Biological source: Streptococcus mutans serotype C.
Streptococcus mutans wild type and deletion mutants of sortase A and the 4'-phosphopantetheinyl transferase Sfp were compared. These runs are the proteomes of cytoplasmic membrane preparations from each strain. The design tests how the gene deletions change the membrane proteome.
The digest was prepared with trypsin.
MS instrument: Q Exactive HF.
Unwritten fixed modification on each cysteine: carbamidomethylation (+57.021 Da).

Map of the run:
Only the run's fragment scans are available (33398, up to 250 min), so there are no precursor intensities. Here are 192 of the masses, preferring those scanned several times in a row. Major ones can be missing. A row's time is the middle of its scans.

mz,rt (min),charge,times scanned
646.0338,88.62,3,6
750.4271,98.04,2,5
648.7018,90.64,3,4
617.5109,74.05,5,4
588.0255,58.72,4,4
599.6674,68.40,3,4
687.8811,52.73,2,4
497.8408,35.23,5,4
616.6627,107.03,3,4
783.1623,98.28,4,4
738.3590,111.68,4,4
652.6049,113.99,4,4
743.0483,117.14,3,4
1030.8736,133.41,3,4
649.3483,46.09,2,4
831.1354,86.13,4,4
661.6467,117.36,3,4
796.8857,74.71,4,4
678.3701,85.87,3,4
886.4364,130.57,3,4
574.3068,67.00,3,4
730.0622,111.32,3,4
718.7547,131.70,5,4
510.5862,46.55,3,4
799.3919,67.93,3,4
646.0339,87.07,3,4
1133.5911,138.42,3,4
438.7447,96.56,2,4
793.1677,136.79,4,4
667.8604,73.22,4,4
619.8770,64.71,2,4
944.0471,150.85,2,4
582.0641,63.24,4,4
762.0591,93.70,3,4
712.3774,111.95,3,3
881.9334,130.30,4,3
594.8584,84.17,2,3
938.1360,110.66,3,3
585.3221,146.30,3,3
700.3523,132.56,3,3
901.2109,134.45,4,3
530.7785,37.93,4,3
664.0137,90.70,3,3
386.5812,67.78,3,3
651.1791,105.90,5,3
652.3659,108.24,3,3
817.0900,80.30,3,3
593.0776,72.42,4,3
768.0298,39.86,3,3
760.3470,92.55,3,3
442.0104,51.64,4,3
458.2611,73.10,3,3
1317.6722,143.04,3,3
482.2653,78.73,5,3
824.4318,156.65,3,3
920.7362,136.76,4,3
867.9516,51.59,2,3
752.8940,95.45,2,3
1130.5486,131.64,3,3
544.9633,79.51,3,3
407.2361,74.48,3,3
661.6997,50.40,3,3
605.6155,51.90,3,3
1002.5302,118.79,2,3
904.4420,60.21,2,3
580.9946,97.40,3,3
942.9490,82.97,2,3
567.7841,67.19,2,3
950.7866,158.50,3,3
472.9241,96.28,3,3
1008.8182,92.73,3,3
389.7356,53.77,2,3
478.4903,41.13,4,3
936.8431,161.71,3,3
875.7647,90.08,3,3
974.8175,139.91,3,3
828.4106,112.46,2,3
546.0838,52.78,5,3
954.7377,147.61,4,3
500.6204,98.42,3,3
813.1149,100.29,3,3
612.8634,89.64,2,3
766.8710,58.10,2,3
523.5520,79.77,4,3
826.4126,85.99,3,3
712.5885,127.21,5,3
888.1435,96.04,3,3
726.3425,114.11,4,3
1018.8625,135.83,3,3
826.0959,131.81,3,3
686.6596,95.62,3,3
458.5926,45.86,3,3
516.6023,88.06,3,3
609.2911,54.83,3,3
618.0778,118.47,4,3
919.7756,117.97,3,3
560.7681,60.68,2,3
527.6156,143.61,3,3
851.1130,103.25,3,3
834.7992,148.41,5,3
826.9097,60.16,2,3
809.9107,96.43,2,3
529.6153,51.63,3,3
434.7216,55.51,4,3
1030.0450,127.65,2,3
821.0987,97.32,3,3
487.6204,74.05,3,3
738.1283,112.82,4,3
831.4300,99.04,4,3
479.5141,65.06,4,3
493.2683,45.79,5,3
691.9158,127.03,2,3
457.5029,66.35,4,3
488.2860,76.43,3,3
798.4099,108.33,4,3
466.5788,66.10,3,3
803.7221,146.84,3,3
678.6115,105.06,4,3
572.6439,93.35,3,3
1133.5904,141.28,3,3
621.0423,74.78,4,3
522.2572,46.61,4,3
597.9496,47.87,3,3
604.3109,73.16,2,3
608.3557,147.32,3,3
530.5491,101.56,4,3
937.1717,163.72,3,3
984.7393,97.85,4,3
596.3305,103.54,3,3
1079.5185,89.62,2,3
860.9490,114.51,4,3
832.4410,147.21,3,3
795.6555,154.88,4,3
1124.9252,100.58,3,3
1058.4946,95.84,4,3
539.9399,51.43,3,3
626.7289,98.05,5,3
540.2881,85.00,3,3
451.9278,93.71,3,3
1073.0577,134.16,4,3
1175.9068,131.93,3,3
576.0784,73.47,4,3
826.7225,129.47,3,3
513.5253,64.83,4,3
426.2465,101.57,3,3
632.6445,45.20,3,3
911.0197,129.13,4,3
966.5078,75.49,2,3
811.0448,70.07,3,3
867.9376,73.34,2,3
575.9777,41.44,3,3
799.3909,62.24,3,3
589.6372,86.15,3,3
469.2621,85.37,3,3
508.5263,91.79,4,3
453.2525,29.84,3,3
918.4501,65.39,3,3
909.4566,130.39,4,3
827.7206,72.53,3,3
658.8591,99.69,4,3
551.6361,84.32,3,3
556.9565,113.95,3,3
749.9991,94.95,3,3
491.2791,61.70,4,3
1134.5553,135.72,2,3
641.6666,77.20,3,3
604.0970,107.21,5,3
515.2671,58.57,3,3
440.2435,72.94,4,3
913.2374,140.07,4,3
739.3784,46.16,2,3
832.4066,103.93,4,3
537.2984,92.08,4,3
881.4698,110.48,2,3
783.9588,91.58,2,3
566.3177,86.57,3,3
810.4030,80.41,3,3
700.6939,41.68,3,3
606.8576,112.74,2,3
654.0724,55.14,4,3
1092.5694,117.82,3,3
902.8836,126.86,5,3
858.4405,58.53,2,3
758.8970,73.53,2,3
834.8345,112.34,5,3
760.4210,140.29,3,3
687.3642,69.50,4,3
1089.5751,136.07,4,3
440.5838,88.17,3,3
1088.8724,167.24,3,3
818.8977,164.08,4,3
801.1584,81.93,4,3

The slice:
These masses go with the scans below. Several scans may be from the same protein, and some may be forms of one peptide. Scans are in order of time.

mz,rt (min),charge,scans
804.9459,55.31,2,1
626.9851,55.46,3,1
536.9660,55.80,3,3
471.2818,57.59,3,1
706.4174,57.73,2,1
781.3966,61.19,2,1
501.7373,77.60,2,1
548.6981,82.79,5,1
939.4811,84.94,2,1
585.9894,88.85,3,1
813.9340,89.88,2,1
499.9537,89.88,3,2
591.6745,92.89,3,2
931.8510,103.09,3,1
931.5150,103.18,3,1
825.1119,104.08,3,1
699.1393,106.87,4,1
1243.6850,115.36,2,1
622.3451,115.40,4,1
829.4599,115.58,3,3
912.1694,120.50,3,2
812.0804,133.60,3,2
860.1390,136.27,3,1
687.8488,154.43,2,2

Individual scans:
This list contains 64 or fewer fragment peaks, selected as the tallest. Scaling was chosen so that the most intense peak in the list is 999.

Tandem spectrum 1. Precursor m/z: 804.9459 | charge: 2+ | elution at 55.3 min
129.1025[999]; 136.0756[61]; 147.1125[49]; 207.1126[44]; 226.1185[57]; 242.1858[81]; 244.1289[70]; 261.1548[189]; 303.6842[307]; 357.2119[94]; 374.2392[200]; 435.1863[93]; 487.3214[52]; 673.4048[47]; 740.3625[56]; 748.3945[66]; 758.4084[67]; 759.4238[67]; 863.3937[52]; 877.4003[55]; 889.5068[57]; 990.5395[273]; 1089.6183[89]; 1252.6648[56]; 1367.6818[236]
Fragment matches:
  147.1125 y1
  261.1548 y2
  374.2392 y3
  487.3214 y4
  889.5068 y8
  990.5395 y9
  1089.6183 y10
  1252.6648 y11
  1367.6818 y12
  748.3945 y13++
  242.1858 b2
  357.2119 b3
  129.1025 y1-H2O
  244.1289 y2-NH3
  136.0756 Y immonium
Putative peptide: IKDYVTDTSVILNK [0.99]
Source protein: Adenylosuccinate synthetase (purA, Q8DW14)

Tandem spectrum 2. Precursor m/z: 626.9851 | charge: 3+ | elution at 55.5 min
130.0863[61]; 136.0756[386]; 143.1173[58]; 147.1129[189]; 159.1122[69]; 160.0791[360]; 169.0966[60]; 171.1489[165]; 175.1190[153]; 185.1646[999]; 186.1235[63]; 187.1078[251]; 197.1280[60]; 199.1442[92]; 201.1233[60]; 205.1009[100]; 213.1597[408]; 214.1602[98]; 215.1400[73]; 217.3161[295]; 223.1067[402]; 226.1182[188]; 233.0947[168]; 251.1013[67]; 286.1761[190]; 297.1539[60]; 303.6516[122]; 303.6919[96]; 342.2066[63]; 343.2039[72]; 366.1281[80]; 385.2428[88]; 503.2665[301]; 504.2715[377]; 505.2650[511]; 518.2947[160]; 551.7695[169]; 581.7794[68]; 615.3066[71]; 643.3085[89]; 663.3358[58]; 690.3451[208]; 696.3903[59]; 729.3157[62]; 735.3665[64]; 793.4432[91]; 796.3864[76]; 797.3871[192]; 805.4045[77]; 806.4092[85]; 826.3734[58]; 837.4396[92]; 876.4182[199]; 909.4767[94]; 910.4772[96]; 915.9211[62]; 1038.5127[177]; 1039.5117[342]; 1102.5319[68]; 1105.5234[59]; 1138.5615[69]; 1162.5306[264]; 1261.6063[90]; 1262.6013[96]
Fragment matches:
  147.1129 y1
  518.2947 y5
  690.3451 y7
  876.4182 y8
  1105.5234 y10
  1162.5306 y11
  581.7794 y11++
  1261.6063 y12
  233.0947 b2
  130.0863 y1-NH3
  186.1235 y2-H2O
  187.1078 y2-NH3
  615.3066 y6-H2O
  205.1009 a2
  1262.6013 y12 M+1
Putative peptide: MTSVVVVGTQWGDEGKGK selected as M+1 [0.90]
Source protein: Adenylosuccinate synthetase (purA, Q8DW14)

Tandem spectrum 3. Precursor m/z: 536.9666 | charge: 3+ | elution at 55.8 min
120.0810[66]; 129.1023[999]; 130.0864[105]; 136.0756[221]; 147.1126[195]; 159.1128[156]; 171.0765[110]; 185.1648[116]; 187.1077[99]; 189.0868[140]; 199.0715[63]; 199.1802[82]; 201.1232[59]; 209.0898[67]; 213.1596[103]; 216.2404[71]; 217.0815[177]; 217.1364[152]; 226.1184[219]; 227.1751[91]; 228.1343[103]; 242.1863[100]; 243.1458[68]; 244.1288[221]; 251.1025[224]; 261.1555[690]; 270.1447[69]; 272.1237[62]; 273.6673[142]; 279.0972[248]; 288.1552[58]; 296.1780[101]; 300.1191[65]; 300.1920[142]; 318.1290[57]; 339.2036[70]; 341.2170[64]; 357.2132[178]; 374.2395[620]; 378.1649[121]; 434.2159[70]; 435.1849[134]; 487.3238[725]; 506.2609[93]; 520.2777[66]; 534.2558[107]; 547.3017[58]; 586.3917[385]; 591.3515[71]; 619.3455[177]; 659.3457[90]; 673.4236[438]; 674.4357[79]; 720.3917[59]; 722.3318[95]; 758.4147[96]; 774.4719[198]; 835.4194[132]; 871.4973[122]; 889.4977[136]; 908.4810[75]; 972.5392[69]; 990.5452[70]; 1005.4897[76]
Same neutral mass as scan 1, in a different charge state and at about the same time. Shared peaks include scan 1's b2, b3, y1, y2, y3, y4, y8 and y9.
Fragment matches:
  147.1126 y1
  261.1555 y2
  374.2395 y3
  487.3238 y4
  586.3917 y5
  673.4236 y6
  774.4719 y7
  889.4977 y8
  990.5452 y9
  242.1863 b2
  357.2132 b3
  520.2777 b4
  619.3455 b5
  720.3917 b6
  835.4194 b7
  129.1023 y1-H2O
  130.0864 y1-NH3
  243.1458 y2-H2O
  244.1288 y2-NH3
  972.5392 y9-H2O
  339.2036 b3-H2O
  1005.4897 b9-H2O
  591.3515 a5
  159.1128 internal-SV-CO
  171.0765 internal-TS-H2O
  185.1648 internal-VI-CO
  187.1077 internal-SV
  189.0868 internal-TS
  199.0715 internal-TD-H2O
  199.1802 internal-IL-CO
  201.1232 internal-VT
  213.1596 internal-VI
  217.0815 internal-TD
  227.1751 internal-IL
  228.1343 internal-LN
  251.1025 internal-DY-CO
  270.1447 internal-TSV-H2O
  279.0972 internal-DY
  288.1552 internal-TSV
  300.1920 internal-SVI
  318.1290 internal-TDT
  341.2170 internal-ILN
  378.1649 internal-DYV
  506.2609 internal-KDYV
  136.0756 Y immonium
Putative peptide: IKDYVTDTSVILNK [0.99]
Source protein: Adenylosuccinate synthetase (purA, Q8DW14)
Likely also present: SPDLDAHLVGENIAR [z=3] - b3 300.1191, y6 659.3457, y7 758.4147, y8 871.4973

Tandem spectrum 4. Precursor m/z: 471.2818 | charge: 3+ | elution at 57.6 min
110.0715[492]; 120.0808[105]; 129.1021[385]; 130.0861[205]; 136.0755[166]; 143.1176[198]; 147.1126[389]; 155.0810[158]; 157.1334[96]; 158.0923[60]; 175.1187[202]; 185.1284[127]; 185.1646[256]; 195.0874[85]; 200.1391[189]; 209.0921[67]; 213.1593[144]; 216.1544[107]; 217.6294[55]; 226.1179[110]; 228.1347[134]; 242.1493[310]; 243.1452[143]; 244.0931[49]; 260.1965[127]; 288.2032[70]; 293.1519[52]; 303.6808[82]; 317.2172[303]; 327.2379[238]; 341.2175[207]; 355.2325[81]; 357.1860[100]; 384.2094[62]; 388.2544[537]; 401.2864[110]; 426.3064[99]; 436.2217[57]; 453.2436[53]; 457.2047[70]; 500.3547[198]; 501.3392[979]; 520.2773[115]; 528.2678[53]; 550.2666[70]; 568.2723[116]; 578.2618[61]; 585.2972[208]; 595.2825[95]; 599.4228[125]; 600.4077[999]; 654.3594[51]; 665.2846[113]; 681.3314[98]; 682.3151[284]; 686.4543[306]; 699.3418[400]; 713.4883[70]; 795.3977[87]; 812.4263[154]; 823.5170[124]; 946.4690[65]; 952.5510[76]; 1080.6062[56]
Fragment matches:
  147.1126 y1
  260.1965 y2
  317.2172 y3
  388.2544 y4
  501.3392 y5
  600.4077 y6
  713.4883 y7
  243.1452 b2
  357.1860 b3
  585.2972 b5
  293.1519 b5++
  699.3418 b6
  812.4263 b7
  129.1021 y1-H2O
  130.0861 y1-NH3
  226.1179 b2-NH3
  453.2436 b4-NH3
  568.2723 b5-NH3
  681.3314 b6-H2O
  682.3151 b6-NH3
  795.3977 b7-NH3
  157.1334 internal-LA-CO
  185.1284 internal-LA
  185.1646 internal-IV-CO
  200.1391 internal-NL-CO
  213.1593 internal-IV
  228.1347 internal-NL
  242.1493 internal-LAG
  341.2175 internal-VLAG
  355.2325 internal-LAGI
  457.2047 internal-NLDN
Putative peptide: NKNLDNIVLAGIK [0.99]
Source protein: Bifunctional protein PyrR (pyrR, Q8DUP7)

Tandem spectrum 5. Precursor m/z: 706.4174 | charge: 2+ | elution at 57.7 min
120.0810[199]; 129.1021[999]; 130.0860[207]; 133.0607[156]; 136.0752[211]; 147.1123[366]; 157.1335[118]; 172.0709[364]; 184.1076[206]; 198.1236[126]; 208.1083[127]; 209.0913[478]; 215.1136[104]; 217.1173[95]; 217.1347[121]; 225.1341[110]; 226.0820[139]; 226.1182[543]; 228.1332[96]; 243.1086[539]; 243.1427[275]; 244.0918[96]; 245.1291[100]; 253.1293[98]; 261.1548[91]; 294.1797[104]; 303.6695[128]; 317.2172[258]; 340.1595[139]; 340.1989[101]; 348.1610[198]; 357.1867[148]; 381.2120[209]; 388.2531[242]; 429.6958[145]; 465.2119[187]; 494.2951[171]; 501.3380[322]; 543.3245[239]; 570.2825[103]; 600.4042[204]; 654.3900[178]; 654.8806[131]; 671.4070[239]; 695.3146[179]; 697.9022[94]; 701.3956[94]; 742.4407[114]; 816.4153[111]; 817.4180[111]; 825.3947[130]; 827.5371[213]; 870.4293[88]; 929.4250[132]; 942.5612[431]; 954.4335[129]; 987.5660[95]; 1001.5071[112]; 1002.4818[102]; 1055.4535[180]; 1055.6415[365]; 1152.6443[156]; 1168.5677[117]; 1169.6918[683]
The same neutral mass as scan 4, in a different charge state and at about the same time. Recurring here: that scan's b2, b3, y1, y3, y4, y5 and y6.
Fragment matches:
  147.1123 y1
  317.2172 y3
  388.2531 y4
  501.3380 y5
  600.4042 y6
  827.5371 y8
  942.5612 y9
  1055.6415 y10
  1169.6918 y11
  243.1427 b2
  357.1867 b3
  1152.6443 b11
  129.1021 y1-H2O
  130.0860 y1-NH3
  225.1341 b2-H2O
  226.1182 b2-NH3
  340.1595 b3-NH3
  697.9022 precursor-NH3++
Putative peptide: NKNLDNIVLAGIK [0.99]
Source protein: Bifunctional protein PyrR (pyrR, Q8DUP7)
Likely also present: DQQAIDKAMIALDGTPNKGK [z=3] - b2 244.0918, y5 543.3245, y7 701.3956, y8 816.4153, b8 870.4293

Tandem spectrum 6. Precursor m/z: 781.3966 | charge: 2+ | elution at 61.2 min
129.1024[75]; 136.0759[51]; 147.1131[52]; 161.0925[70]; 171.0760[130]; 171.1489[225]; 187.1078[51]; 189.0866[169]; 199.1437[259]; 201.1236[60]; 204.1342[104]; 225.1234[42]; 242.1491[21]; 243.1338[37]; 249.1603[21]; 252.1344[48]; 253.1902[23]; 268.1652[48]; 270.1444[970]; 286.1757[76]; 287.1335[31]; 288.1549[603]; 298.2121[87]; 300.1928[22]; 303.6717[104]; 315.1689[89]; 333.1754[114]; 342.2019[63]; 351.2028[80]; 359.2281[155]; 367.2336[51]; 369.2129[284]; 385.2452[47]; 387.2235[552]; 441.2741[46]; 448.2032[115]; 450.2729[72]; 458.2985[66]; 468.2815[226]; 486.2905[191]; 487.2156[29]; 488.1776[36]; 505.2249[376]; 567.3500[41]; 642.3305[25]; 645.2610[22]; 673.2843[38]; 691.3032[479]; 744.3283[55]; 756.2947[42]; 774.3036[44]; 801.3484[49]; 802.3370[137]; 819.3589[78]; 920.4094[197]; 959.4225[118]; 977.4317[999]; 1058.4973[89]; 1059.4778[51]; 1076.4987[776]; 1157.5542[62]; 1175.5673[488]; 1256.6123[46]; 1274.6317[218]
Fragment matches:
  147.1131 y1
  204.1342 y2
  333.1754 y3
  448.2032 y4
  505.2249 y5
  691.3032 y6
  819.3589 y7
  920.4094 y8
  977.4317 y9
  1076.4987 y10
  1175.5673 y11
  1274.6317 y12
  189.0866 b2
  288.1549 b3
  387.2235 b4
  486.2905 b5
  129.1024 y1-H2O
  187.1078 y2-NH3
  315.1689 y3-H2O
  487.2156 y5-H2O
  801.3484 y7-H2O
  802.3370 y7-NH3
  959.4225 y9-H2O
  1058.4973 y10-H2O
  1059.4778 y10-NH3
  1157.5542 y11-H2O
  171.0760 b2-H2O
  270.1444 b3-H2O
  369.2129 b4-H2O
  468.2815 b5-H2O
  567.3500 b6-H2O
  161.0925 a2
  359.2281 a4
  458.2985 a5
  171.1489 internal-VV-CO
  199.1437 internal-VV
  268.1652 internal-SVV-H2O
  286.1757 internal-SVV
  287.1335 internal-GTQ
  298.2121 internal-VVV
  385.2452 internal-SVVV
  488.1776 internal-WGDE
Putative peptide: TSVVVVGTQWGDEGK [0.99]
Source protein: Adenylosuccinate synthetase (purA, Q8DW14)

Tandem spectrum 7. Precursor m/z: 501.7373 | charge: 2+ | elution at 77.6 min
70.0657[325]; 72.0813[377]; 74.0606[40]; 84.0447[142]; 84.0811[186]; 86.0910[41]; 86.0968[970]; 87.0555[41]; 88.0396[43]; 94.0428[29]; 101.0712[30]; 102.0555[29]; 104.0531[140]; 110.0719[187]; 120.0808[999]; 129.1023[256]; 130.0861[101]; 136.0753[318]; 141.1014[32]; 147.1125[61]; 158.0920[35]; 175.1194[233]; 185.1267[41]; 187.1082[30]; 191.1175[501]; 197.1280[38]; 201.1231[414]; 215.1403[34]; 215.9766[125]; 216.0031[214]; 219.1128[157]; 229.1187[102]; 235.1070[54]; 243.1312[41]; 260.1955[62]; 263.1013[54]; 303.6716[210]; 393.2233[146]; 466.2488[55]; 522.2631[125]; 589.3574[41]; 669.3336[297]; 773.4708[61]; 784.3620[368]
Fragment matches:
  175.1194 y1
  393.2233 y3
  522.2631 y4
  669.3336 y5
  784.3620 y6
  219.1128 b2
  158.0920 y1-NH3
  191.1175 a2
  84.0447 E-H2O immonium
  88.0396 D immonium
  102.0555 E immonium
  120.0808 F immonium
Putative peptide: AFDFEAFR [0.99]
Source protein: Heat-inducible transcription repressor HrcA (hrcA, O06940)

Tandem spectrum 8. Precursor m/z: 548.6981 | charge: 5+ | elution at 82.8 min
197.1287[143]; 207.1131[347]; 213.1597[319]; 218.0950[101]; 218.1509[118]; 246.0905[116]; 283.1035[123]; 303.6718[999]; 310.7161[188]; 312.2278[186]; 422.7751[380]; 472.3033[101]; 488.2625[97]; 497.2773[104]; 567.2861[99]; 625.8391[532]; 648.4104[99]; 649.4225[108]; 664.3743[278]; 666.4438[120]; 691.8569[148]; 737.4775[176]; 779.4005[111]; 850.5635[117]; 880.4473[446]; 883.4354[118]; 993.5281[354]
Fragment matches:
  664.3743 y5
  779.4005 y6
  880.4473 y7
  993.5281 y8
  497.2773 y8++
  625.8391 y11++
  648.4104 b6
  422.7751 b8++
  472.3033 b9++
  488.2625 y8-H2O++
  197.1287 internal-PV
  213.1597 internal-VL
Putative peptide: HKIGVLPVVDGNQMSGIITDKDVFR selected as M+1 [0.75]; or HKIGVLPVVDGN[Deamidated]QMSGIITDKDVFR [0.10]; or another sequence or form [0.15]
Deamidation and a 13C precursor both add about 1 Da.
Source protein: CBS domain-containing protein (IGS65_000445, A0AAX1K3D0)

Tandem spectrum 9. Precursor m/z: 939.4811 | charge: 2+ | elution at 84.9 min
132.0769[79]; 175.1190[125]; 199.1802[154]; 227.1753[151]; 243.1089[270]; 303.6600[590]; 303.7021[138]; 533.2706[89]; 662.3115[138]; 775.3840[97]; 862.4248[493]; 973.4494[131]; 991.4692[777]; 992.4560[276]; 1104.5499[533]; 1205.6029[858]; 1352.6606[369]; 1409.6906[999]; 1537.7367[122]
Fragment matches:
  175.1190 y1
  533.2706 y4
  662.3115 y5
  775.3840 y6
  862.4248 y7
  991.4692 y8
  1104.5499 y9
  1205.6029 y10
  1352.6606 y11
  1409.6906 y12
  1537.7367 y13
  227.1753 b2
  973.4494 y8-H2O
  199.1802 a2
  243.1089 internal-NQ
Putative peptide: LLNQGFTIESIEQTER [0.99]
Source protein: CBS domain-containing protein (IGS65_000445, A0AAX1K3D0)

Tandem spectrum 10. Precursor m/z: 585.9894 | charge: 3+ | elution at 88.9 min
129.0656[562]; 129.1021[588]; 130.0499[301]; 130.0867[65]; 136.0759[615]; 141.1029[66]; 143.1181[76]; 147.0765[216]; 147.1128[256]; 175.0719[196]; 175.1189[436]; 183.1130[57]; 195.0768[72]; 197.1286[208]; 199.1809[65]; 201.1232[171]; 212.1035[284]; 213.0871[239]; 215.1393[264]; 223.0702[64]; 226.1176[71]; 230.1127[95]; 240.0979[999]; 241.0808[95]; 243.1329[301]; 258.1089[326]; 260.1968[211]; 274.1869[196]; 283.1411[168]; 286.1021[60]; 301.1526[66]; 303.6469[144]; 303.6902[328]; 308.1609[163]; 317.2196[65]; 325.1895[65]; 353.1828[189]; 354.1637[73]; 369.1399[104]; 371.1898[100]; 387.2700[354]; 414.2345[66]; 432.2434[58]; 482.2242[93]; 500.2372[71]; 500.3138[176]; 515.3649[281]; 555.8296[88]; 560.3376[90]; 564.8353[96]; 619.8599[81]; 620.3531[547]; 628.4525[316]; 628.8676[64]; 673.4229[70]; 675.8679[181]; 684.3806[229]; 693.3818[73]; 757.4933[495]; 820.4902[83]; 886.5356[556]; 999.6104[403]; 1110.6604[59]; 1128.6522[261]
Fragment matches:
  175.1189 y1
  274.1869 y2
  387.2700 y3
  515.3649 y4
  628.4525 y5
  757.4933 y6
  886.5356 y7
  999.6104 y8
  500.3138 y8++
  1128.6522 y9
  564.8353 y9++
  628.8676 y10++
  693.3818 y11++
  258.1089 b2
  371.1898 b3
  500.2372 b4
  1110.6604 y9-H2O
  555.8296 y9-H2O++
  619.8599 y10-H2O++
  620.3531 y10-NH3++
  684.3806 y11-H2O++
  240.0979 b2-H2O
  241.0808 b2-NH3
  353.1828 b3-H2O
  354.1637 b3-NH3
  482.2242 b4-H2O
  230.1127 a2
  215.1393 internal-LE-CO
  243.1329 internal-LE
Putative peptide: EQLEQELEELKLVR [0.99]
Source protein: Transcription elongation factor GreA (greA, Q8DSP7)

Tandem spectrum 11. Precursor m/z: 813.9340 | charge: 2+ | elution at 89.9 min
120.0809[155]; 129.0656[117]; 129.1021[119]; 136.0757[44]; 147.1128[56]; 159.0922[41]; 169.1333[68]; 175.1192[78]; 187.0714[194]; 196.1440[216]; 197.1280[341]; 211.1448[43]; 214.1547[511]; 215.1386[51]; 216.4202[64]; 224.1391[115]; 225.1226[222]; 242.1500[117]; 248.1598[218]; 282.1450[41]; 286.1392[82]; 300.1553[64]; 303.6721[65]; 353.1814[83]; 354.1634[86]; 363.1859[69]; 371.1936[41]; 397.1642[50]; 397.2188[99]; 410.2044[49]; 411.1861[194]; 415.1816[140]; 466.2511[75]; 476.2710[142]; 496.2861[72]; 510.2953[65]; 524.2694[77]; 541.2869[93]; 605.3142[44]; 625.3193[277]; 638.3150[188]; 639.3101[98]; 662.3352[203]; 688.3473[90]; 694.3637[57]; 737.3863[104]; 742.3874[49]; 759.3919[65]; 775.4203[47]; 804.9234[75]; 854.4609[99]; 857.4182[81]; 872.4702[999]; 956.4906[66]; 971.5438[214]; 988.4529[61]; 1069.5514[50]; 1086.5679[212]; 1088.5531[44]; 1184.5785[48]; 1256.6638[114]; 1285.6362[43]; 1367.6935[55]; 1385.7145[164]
Fragment matches:
  147.1128 y1
  248.1598 y2
  363.1859 y3
  476.2710 y4
  605.3142 y5
  662.3352 y6
  775.4203 y7
  872.4702 y8
  971.5438 y9
  1086.5679 y10
  1256.6638 y12
  1385.7145 y13
  242.1500 b2
  371.1936 b3
  129.1021 y1-H2O
  854.4609 y8-H2O
  1367.6935 y13-H2O
  224.1391 b2-H2O
  225.1226 b2-NH3
  353.1814 b3-H2O
  354.1634 b3-NH3
  410.2044 b4-H2O
  411.1861 b4-NH3
  524.2694 b5-NH3
  638.3150 b6-H2O
  737.3863 b7-H2O
  214.1547 a2
  804.9234 precursor-H2O++
  169.1333 internal-VP-CO
  187.0714 internal-EG
  197.1280 internal-VP
  211.1448 internal-PL
  282.1450 internal-IEG-H2O
  286.1392 internal-GLD
  300.1553 internal-IEG
  415.1816 internal-EGLD
  510.2953 internal-PLGEL
  625.3193 internal-PLGELD
Putative peptide: QIEGLDVPLGELDTK [0.99]
Source protein: Bifunctional protein PyrR (pyrR, Q8DUP7)

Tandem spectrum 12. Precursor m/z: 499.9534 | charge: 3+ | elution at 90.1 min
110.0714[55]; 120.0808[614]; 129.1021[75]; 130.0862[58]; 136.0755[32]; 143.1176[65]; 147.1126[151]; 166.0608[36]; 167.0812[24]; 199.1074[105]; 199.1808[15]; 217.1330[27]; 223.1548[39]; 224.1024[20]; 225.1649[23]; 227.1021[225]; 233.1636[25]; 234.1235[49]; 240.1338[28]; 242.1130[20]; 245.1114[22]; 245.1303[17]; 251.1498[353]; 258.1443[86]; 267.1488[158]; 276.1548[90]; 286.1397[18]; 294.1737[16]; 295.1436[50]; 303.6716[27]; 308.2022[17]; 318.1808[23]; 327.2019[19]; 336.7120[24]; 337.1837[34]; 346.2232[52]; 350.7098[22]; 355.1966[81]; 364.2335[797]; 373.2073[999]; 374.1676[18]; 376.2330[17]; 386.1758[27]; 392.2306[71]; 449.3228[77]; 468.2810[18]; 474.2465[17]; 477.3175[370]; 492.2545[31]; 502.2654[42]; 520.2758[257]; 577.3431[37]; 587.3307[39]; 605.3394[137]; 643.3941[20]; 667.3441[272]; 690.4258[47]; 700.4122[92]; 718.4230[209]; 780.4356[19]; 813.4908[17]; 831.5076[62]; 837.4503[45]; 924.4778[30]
Fragment matches:
  147.1126 y1
  276.1548 y2
  373.2073 y3
  520.2758 y4
  667.3441 y5
  837.4503 y7
  924.4778 y8
  251.1498 b2
  364.2335 b3
  477.3175 b4
  718.4230 b7
  831.5076 b8
  129.1021 y1-H2O
  130.0862 y1-NH3
  258.1443 y2-H2O
  355.1966 y3-H2O
  502.2654 y4-H2O
  346.2232 b3-H2O
  643.3941 b6-H2O
  700.4122 b7-H2O
  350.7098 b7-H2O++
  813.4908 b8-H2O
  223.1548 a2
  449.3228 a4
  690.4258 a7
  199.1074 internal-PE-CO
  217.1330 internal-FP-CO
  224.1024 internal-PSG-H2O
  227.1021 internal-PE
  242.1130 internal-PSG
  245.1303 internal-FP
  267.1488 internal-FF-CO
  295.1436 internal-FF
  318.1808 internal-GIF
  374.1676 internal-FPE
  110.0714 H immonium
  120.0808 F immonium
Putative peptide: LHLIPSGIFFPEK [0.99]
Source protein: Adenylosuccinate synthetase (purA, Q8DW14)

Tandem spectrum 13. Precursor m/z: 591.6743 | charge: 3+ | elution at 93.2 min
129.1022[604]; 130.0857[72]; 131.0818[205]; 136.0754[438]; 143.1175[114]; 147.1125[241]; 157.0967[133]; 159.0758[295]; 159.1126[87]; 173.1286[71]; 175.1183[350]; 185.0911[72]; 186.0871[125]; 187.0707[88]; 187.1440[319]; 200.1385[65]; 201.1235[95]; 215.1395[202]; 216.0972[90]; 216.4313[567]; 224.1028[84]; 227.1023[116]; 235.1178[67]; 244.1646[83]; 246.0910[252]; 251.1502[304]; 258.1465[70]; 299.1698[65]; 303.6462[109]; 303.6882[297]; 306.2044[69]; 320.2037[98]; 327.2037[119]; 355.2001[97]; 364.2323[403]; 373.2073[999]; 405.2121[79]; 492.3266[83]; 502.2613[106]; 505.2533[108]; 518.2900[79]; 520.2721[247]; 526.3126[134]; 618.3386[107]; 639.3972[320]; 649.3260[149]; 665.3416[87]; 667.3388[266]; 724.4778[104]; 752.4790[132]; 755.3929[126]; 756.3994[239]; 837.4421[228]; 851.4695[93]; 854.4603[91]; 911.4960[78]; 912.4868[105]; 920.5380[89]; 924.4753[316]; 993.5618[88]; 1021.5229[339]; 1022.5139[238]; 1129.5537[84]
Compared with scan 12, this peptide measures about 275.16 Da heavier. Recurring here: scan 12's y1, y3, y4, y5, y7 and y8. Moved by the same mass: that scan's b2 to 526.3126 (b4 here), b3 to 639.3972 (b5 here), b4 to 752.4790 (b6 here).
Fragment matches:
  147.1125 y1
  373.2073 y3
  520.2721 y4
  667.3388 y5
  837.4421 y7
  924.4753 y8
  1021.5229 y9
  526.3126 b4
  639.3972 b5
  320.2037 b5++
  752.4790 b6
  129.1022 y1-H2O
  130.0857 y1-NH3
  258.1465 y2-H2O
  355.2001 y3-H2O
  502.2613 y4-H2O
  649.3260 y5-H2O
  364.2323 internal-LHL
  405.2121 internal-SGIF
  492.3266 internal-KLHL
Putative peptide: FKLHLIPSGIFFPEK [0.99]
Source protein: Adenylosuccinate synthetase (purA, Q8DW14)

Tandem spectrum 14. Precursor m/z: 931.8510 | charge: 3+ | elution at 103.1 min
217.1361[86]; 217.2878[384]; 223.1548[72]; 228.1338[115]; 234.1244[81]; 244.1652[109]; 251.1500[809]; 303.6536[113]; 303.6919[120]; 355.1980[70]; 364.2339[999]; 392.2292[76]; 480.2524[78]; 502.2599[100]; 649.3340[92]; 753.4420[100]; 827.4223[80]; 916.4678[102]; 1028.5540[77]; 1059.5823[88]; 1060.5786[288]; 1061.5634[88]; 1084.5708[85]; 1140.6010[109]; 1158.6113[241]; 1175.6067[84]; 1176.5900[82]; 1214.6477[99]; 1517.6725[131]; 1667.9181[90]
Fragment matches:
  244.1652 y2
  1028.5540 y10
  1214.6477 y12
  1667.9181 y16
  251.1500 b2
  364.2339 b3
  223.1548 a2
  355.1980 internal-PEK
  649.3340 internal-PSGIFF
Putative peptide: LHLIPSGIFFPEKVSVIGNGMVVNPK selected as M+1 [0.90]
Source protein: Adenylosuccinate synthetase (purA, Q8DW14)

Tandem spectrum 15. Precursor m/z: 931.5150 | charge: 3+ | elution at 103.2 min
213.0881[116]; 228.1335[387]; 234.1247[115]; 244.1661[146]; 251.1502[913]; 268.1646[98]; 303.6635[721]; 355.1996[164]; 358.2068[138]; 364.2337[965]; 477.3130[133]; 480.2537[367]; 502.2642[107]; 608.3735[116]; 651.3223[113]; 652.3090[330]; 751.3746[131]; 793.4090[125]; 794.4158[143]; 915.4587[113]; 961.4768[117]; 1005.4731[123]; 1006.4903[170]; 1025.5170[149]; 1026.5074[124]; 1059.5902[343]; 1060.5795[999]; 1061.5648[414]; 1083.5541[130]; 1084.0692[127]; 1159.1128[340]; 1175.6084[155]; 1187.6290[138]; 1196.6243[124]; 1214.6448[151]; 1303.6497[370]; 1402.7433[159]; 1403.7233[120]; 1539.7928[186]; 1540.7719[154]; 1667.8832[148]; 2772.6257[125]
Against scan 12, this peptide measures about 1294.68 Da heavier. Recurring here: that scan's b2, b3 and b4. Moved by the same mass: scan 12's y3 to 1667.8832 (y16 here).
Fragment matches:
  244.1661 y2
  358.2068 y3
  915.4587 y9
  1214.6448 y12
  1667.8832 y16
  251.1502 b2
  364.2337 b3
  477.3130 b4
  1196.6243 y12-H2O
  502.2642 internal-FPEK
Putative peptide: LHLIPSGIFFPEKVSVIGNGMVVNPK [0.90]
Source protein: Adenylosuccinate synthetase (purA, Q8DW14)

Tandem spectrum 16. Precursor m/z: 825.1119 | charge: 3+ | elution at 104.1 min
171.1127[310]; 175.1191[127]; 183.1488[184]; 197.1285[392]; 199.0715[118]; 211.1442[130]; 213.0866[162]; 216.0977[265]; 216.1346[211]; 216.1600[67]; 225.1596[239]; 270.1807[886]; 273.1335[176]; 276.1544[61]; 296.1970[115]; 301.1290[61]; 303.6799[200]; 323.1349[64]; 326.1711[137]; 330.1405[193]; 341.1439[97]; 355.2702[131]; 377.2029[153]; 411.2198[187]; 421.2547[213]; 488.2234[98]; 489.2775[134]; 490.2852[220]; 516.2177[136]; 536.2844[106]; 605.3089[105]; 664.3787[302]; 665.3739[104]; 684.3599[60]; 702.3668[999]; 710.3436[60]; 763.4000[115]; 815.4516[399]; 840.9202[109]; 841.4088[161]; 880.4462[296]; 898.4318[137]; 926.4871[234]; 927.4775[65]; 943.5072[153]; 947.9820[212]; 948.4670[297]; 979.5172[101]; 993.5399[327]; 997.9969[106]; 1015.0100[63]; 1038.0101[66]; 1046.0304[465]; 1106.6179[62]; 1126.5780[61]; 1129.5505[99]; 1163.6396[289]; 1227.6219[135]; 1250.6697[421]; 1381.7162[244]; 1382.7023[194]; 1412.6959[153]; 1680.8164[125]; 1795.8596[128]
Fragment matches:
  175.1191 y1
  421.2547 y3
  536.2844 y4
  664.3787 y5
  880.4462 y7
  993.5399 y8
  1106.6179 y9
  1163.6396 y10
  1250.6697 y11
  1381.7162 y12
  1680.8164 y15
  840.9202 y15++
  1795.8596 y16
  898.4318 y16++
  1046.0304 y19++
  171.1127 b2
  270.1807 b3
  296.1970 internal-PVV
  411.2198 internal-PVVD
Putative peptide: IGVLPVVDGNQMSGIITDKDVFR [0.99]
Source protein: CBS domain-containing protein (IGS65_000445, A0AAX1K3D0)
Likely also present: TNNWVDDGEAENWQLPDLTEK [z=3] - b2 216.0977, y2 276.1544, b3 330.1405, y3 377.2029, y4 490.2852, b4 516.2177, y5 605.3089, y6 702.3668, y7 815.4516, y8 943.5072

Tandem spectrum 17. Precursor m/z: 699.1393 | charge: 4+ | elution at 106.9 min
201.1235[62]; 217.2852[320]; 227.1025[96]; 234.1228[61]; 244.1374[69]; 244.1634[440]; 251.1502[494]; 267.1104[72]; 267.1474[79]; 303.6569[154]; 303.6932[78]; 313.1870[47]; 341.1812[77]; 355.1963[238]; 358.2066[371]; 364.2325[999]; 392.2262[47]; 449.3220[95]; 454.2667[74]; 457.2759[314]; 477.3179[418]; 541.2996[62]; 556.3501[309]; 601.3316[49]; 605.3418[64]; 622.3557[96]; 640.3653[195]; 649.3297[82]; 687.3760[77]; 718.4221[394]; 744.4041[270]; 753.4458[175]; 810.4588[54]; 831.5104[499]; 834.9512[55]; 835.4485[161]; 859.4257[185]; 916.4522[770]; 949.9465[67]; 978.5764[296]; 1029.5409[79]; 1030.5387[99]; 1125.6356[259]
Relative to scan 15, this peptide measures about 1.00 Da heavier. The peaks in common include that scan's b2, b3, b4, y2 and y3. Moved by the same mass: that scan's y9 to 916.4522.
Fragment matches:
  244.1634 y2
  358.2066 y3
  457.2759 y4
  556.3501 y5
  687.3760 y6
  744.4041 y7
  859.4257 y8
  916.4522 y9
  1029.5409 y10
  834.9512 y16++
  251.1502 b2
  364.2325 b3
  477.3179 b4
  718.4221 b7
  831.5104 b8
  978.5764 b9
  1125.6356 b10
  341.1812 y3-NH3
  449.3220 a4
  227.1025 internal-PE
  313.1870 internal-VVN
  355.1963 internal-PEK
  454.2667 internal-PEKV
  541.2996 internal-PEKVS
  640.3653 internal-PEKVSV
  649.3297 internal-PSGIFF
  1030.5387 y10 M+1
Putative peptide: LHLIPSGIFFPEKVSVIGN[Deamidated]GMVVNPK [0.99]
Source protein: Adenylosuccinate synthetase (purA, Q8DW14)

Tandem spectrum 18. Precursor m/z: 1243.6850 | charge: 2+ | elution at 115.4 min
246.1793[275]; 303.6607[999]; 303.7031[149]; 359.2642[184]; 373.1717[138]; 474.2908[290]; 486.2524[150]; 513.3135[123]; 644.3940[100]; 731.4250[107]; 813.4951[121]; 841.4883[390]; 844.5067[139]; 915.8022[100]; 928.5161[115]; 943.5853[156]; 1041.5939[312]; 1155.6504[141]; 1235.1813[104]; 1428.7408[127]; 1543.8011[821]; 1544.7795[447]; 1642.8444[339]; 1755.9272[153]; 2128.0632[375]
Fragment matches:
  246.1793 y2
  359.2642 y3
  474.2908 y4
  644.3940 y6
  731.4250 y7
  844.5067 y8
  943.5853 y9
  513.3135 b5
  841.4883 b8
  928.5161 b9
  1041.5939 b10
  1155.6504 b11
  1428.7408 b13
  1543.8011 b14
  1642.8444 b15
  1755.9272 b16
  2128.0632 b20
  813.4951 a8
  1235.1813 precursor-NH3++
  373.1717 internal-SGLD
Putative peptide: RVSGITNLSLNCIDVLSGLDIVK [0.99]
Source protein: Adenylosuccinate synthetase (purA, Q8DW14)

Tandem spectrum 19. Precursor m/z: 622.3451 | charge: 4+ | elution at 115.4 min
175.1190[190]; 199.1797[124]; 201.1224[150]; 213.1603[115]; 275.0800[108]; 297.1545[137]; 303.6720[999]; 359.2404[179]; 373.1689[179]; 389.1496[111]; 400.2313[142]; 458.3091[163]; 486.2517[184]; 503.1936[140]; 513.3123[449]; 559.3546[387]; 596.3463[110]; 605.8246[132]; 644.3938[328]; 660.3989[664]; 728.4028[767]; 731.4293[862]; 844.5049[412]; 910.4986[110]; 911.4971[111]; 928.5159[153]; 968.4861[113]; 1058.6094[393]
The same neutral mass as scan 18, in a different charge state and at about the same time. Recurring here: that scan's b5, b9, y6, y7 and y8.
Fragment matches:
  644.3938 y6
  731.4293 y7
  844.5049 y8
  1058.6094 y10
  400.2313 b4
  513.3123 b5
  728.4028 b7
  928.5159 b9
  596.3463 b6-H2O
  910.4986 b9-H2O
  911.4971 b9-NH3
  201.1224 internal-LS
  213.1603 internal-VL
  275.0800 internal-NC
  373.1689 internal-SGLD
  389.1496 internal-CID
  503.1936 internal-NCID
Putative peptide: RVSGITNLSLNCIDVLSGLDIVK [0.90]
Source protein: Adenylosuccinate synthetase (purA, Q8DW14)
Likely also present: SKPHVNIGTIGHVDHGKTTLTAAITTVLAR [z=5] - y1 175.1190, y3 359.2404, y4 458.3091, y5 559.3546, y6 660.3989

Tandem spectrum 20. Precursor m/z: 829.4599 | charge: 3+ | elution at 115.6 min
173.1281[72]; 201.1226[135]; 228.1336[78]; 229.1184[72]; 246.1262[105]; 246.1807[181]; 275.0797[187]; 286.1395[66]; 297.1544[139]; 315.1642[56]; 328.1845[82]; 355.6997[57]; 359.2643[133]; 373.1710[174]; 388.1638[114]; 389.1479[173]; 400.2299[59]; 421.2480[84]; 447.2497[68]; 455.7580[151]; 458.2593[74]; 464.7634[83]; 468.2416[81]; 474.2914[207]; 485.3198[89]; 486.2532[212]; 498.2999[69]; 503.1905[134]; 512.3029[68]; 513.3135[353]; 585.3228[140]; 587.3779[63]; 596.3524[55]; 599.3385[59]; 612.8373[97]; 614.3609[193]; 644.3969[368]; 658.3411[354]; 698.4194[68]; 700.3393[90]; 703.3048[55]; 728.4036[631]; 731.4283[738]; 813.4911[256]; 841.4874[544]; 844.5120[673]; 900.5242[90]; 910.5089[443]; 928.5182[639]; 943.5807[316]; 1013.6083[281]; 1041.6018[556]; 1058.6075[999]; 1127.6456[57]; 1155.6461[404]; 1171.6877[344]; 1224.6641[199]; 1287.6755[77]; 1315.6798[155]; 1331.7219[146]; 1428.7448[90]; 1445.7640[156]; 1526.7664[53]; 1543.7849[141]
Same neutral mass as scan 18, at another charge and at about the same time. Shared peaks include that scan's b14, y2, y3, y4, y6, y7, y8 and y9.
Fragment matches:
  246.1807 y2
  359.2643 y3
  474.2914 y4
  587.3779 y5
  644.3969 y6
  731.4283 y7
  844.5120 y8
  943.5807 y9
  1058.6075 y10
  1171.6877 y11
  1331.7219 y12
  1445.7640 y13
  400.2299 b4
  513.3135 b5
  614.3609 b6
  728.4036 b7
  841.4874 b8
  421.2480 b8++
  928.5182 b9
  464.7634 b9++
  1041.6018 b10
  1155.6461 b11
  1315.6798 b12
  658.3411 b12++
  1543.7849 b14
  596.3524 b6-H2O
  355.6997 b7-H2O++
  910.5089 b9-H2O
  455.7580 b9-H2O++
  512.3029 b10-H2O++
  1526.7664 b14-NH3
  485.3198 a5
  813.4911 a8
  900.5242 a9
  1013.6083 a10
  1127.6456 a11
  1287.6755 a12
  173.1281 internal-LS-CO
  201.1226 internal-LS
  228.1336 internal-NL
  229.1184 internal-ID
  275.0797 internal-NC
  286.1395 internal-GLD
  297.1544 internal-NLS-H2O
  315.1642 internal-NLS
  328.1845 internal-IDV
  373.1710 internal-SGLD
  388.1638 internal-LNC
  389.1479 internal-CID
  503.1905 internal-NCID
Putative peptide: RVSGITNLSLNCIDVLSGLDIVK [0.99]
Source protein: Adenylosuccinate synthetase (purA, Q8DW14)

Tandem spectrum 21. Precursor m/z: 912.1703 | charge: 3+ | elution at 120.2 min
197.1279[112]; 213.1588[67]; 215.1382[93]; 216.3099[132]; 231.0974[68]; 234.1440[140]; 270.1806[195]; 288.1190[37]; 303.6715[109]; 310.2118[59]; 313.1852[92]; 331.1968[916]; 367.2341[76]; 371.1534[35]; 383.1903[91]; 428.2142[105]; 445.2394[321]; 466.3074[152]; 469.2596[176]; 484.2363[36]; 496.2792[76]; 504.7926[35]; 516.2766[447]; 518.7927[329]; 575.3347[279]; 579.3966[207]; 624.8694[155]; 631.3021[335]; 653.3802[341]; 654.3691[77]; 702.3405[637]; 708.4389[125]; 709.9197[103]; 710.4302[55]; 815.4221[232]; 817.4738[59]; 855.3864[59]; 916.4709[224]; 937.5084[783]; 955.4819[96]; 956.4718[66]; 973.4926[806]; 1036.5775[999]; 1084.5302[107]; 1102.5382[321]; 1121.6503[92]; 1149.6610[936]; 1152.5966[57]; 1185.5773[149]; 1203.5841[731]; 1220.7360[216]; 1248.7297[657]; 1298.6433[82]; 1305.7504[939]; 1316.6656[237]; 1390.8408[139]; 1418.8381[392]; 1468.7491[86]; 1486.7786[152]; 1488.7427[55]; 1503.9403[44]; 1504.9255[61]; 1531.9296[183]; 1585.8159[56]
Fragment matches:
  234.1440 y2
  331.1968 y3
  445.2394 y4
  516.2766 y5
  631.3021 y6
  702.3405 y7
  815.4221 y8
  916.4709 y9
  973.4926 y10
  1102.5382 y11
  1203.5841 y12
  1316.6656 y13
  1486.7786 y15
  579.3966 b5
  708.4389 b6
  937.5084 b8
  469.2596 b8++
  1036.5775 b9
  518.7927 b9++
  1149.6610 b10
  575.3347 b10++
  1248.7297 b11
  624.8694 b11++
  1305.7504 b12
  653.3802 b12++
  1418.8381 b13
  709.9197 b13++
  1531.9296 b14
  313.1852 y3-H2O
  428.2142 y4-NH3
  955.4819 y10-H2O
  956.4718 y10-NH3
  1084.5302 y11-H2O
  1185.5773 y12-H2O
  1468.7491 y15-H2O
  1220.7360 a11
  1390.8408 a13
  197.1279 internal-PV
  213.1588 internal-VI
  215.1382 internal-LT
  231.0974 internal-TE
  270.1806 internal-LVG
  288.1190 internal-TEG
  310.2118 internal-LPV
Putative peptide: RLPVIENDVLVGLLTEGTIADANPSK [0.99]
Source protein: CBS domain-containing protein (IGS65_000445, A0AAX1K3D0)

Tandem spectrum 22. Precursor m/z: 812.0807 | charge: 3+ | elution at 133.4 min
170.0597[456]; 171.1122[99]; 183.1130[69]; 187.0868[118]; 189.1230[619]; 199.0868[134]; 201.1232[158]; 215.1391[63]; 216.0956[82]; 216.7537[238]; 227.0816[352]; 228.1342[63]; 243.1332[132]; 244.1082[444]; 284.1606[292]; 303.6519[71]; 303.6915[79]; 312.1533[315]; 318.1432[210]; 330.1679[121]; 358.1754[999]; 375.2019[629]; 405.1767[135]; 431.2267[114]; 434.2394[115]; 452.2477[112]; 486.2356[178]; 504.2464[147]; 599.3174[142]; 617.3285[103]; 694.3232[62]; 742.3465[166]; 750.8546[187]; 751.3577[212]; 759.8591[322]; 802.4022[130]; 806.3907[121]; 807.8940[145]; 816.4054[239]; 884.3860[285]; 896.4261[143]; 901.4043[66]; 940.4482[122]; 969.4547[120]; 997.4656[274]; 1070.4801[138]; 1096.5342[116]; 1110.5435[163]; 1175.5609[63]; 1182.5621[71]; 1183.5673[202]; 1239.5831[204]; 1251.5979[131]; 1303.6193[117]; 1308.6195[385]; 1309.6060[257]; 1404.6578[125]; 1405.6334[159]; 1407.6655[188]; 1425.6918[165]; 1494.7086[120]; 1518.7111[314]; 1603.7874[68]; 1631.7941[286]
Fragment matches:
  189.1230 y2
  375.2019 y3
  201.1232 b2
  1175.5609 b11
  1303.6193 b12
  1404.6578 b13
  1518.7111 b14
  759.8591 b14++
  1631.7941 b15
  816.4054 b15++
  171.1122 y2-H2O
  183.1130 b2-H2O
  284.1606 b3-H2O
  431.2267 b4-H2O
  617.3285 b6-H2O
  694.3232 b13-NH3++
  750.8546 b14-H2O++
  751.3577 b14-NH3++
  807.8940 b15-NH3++
  806.3907 precursor-NH3+++
Putative peptide: ISTFSVGPDRDQTNILESVWGL [0.90]
Source protein: Adenylosuccinate synthetase (purA, Q8DW14)

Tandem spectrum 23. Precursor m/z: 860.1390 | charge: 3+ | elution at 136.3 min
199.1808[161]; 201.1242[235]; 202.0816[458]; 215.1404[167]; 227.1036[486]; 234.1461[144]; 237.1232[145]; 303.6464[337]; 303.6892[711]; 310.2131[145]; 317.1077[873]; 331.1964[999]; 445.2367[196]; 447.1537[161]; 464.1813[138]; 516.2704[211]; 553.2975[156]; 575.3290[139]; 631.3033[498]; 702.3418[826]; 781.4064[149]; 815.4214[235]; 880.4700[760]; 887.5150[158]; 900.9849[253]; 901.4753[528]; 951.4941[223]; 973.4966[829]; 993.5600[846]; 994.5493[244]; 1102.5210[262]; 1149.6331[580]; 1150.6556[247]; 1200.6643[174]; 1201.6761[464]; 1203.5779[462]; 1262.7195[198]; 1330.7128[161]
Compared with scan 21, the neutral mass is about 156.09 Da lighter. Recurring here: scan 21's y4, y5, y6, y7, y8, y10, y11 and y12. Moved by the same mass: that scan's b8 to 781.4064 (b7 here), b9 to 880.4700 (b8 here), b10 to 993.5600 (b9 here), b12 to 1149.6331 (b11 here), b13 to 1262.7195 (b12 here).
Fragment matches:
  234.1461 y2
  331.1964 y3
  445.2367 y4
  516.2704 y5
  631.3033 y6
  702.3418 y7
  815.4214 y8
  973.4966 y10
  1102.5210 y11
  1203.5779 y12
  310.2131 b3
  781.4064 b7
  880.4700 b8
  993.5600 b9
  1149.6331 b11
  1262.7195 b12
  553.2975 internal-PVIEN
Putative peptide: LPVIENDVLVGLLTEGTIADANPSK [0.99]
Source protein: CBS domain-containing protein (IGS65_000445, A0AAX1K3D0)

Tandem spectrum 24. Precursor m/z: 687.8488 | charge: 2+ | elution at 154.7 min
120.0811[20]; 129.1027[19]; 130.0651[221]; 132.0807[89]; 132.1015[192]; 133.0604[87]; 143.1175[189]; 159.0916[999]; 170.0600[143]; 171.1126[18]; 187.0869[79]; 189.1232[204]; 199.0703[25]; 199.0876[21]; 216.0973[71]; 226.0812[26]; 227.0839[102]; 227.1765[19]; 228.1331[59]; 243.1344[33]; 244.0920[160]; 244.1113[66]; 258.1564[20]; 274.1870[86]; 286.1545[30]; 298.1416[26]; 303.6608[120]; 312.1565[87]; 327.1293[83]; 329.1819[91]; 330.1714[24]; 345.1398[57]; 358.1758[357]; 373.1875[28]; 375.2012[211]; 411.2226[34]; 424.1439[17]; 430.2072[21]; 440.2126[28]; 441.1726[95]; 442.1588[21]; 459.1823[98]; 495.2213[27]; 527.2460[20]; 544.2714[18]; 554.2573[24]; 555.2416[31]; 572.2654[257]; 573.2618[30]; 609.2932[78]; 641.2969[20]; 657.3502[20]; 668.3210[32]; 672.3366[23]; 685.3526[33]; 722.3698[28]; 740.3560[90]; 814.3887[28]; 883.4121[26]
Relative to scan 22, this peptide measures about 1059.54 Da lighter. Shared peaks include that scan's y2 and y3. Moved by the same mass: that scan's b14 to 459.1823 (b4 here), b15 to 572.2654 (b5 here).
Fragment matches:
  132.1015 y1
  189.1232 y2
  375.2012 y3
  244.0920 b2
  345.1398 b3
  459.1823 b4
  572.2654 b5
  685.3526 b6
  814.3887 b7
  171.1126 y2-H2O
  672.3366 y6-H2O
  226.0812 b2-H2O
  327.1293 b3-H2O
  441.1726 b4-H2O
  442.1588 b4-NH3
  554.2573 b5-H2O
  555.2416 b5-NH3
  668.3210 b6-NH3
  883.4121 b8-H2O
  216.0973 a2
  544.2714 a5
  657.3502 a6
  227.1765 internal-IL
  228.1331 internal-NI
  243.1344 internal-LE
  286.1545 internal-VW
  329.1819 internal-TNI
  373.1875 internal-SVW
  430.2072 internal-SVWG
  159.0916 W immonium
Putative peptide: DQTNILESVWGL [0.99]
Source protein: Adenylosuccinate synthetase (purA, Q8DW14)

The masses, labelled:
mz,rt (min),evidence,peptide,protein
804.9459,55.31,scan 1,IKDYVTDTSVILNK,purA
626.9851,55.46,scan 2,MTSVVVVGTQWGDEGKGK selected as M+1,purA
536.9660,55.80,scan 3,IKDYVTDTSVILNK,purA
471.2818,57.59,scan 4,NKNLDNIVLAGIK,pyrR
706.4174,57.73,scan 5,NKNLDNIVLAGIK,pyrR
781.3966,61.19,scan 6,TSVVVVGTQWGDEGK,purA
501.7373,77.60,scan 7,AFDFEAFR,hrcA
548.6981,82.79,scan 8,HKIGVLPVVDGNQMSGIITDKDVFR selected as M+1 (uncertain),CBS domain-containing protein (A0AAX1K3D0)
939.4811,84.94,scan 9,LLNQGFTIESIEQTER,CBS domain-containing protein (A0AAX1K3D0)
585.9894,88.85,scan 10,EQLEQELEELKLVR,greA
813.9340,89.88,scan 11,QIEGLDVPLGELDTK,pyrR
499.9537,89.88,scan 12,LHLIPSGIFFPEK,purA
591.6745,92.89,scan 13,FKLHLIPSGIFFPEK,purA
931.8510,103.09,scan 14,LHLIPSGIFFPEKVSVIGNGMVVNPK selected as M+1,purA
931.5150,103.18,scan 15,LHLIPSGIFFPEKVSVIGNGMVVNPK,purA
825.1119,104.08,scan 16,IGVLPVVDGNQMSGIITDKDVFR,CBS domain-containing protein (A0AAX1K3D0)
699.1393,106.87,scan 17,LHLIPSGIFFPEKVSVIGN[Deamidated]GMVVNPK,purA
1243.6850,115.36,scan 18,RVSGITNLSLNCIDVLSGLDIVK,purA
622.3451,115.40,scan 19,RVSGITNLSLNCIDVLSGLDIVK,purA
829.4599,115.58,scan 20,RVSGITNLSLNCIDVLSGLDIVK,purA
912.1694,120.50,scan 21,RLPVIENDVLVGLLTEGTIADANPSK,CBS domain-containing protein (A0AAX1K3D0)
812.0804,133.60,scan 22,ISTFSVGPDRDQTNILESVWGL,purA
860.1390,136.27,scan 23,LPVIENDVLVGLLTEGTIADANPSK,CBS domain-containing protein (A0AAX1K3D0)
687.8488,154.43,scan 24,DQTNILESVWGL,purA

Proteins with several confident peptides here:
- Scans 1, 2, 3, 6, 12, 13, 14, 15, 17, 18, 19, 20, 22 and 24: 9 peptides of Adenylosuccinate synthetase (purA, Q8DW14). These scans cover residues 1-18, 50-77, 196-209, 319-341 and 408-429 of its 429 residues.
- Scans 4, 5 and 11: 2 peptides of Bifunctional protein PyrR (pyrR, Q8DUP7). These scans cover residues 27-39 and 55-69 of its 176 residues.
- Scans 8, 9, 16, 21 and 23: 5 peptides of CBS domain-containing protein (IGS65_000445, A0AAX1K3D0). These scans cover residues 34-59, 104-128 and 200-215 of its 219 residues.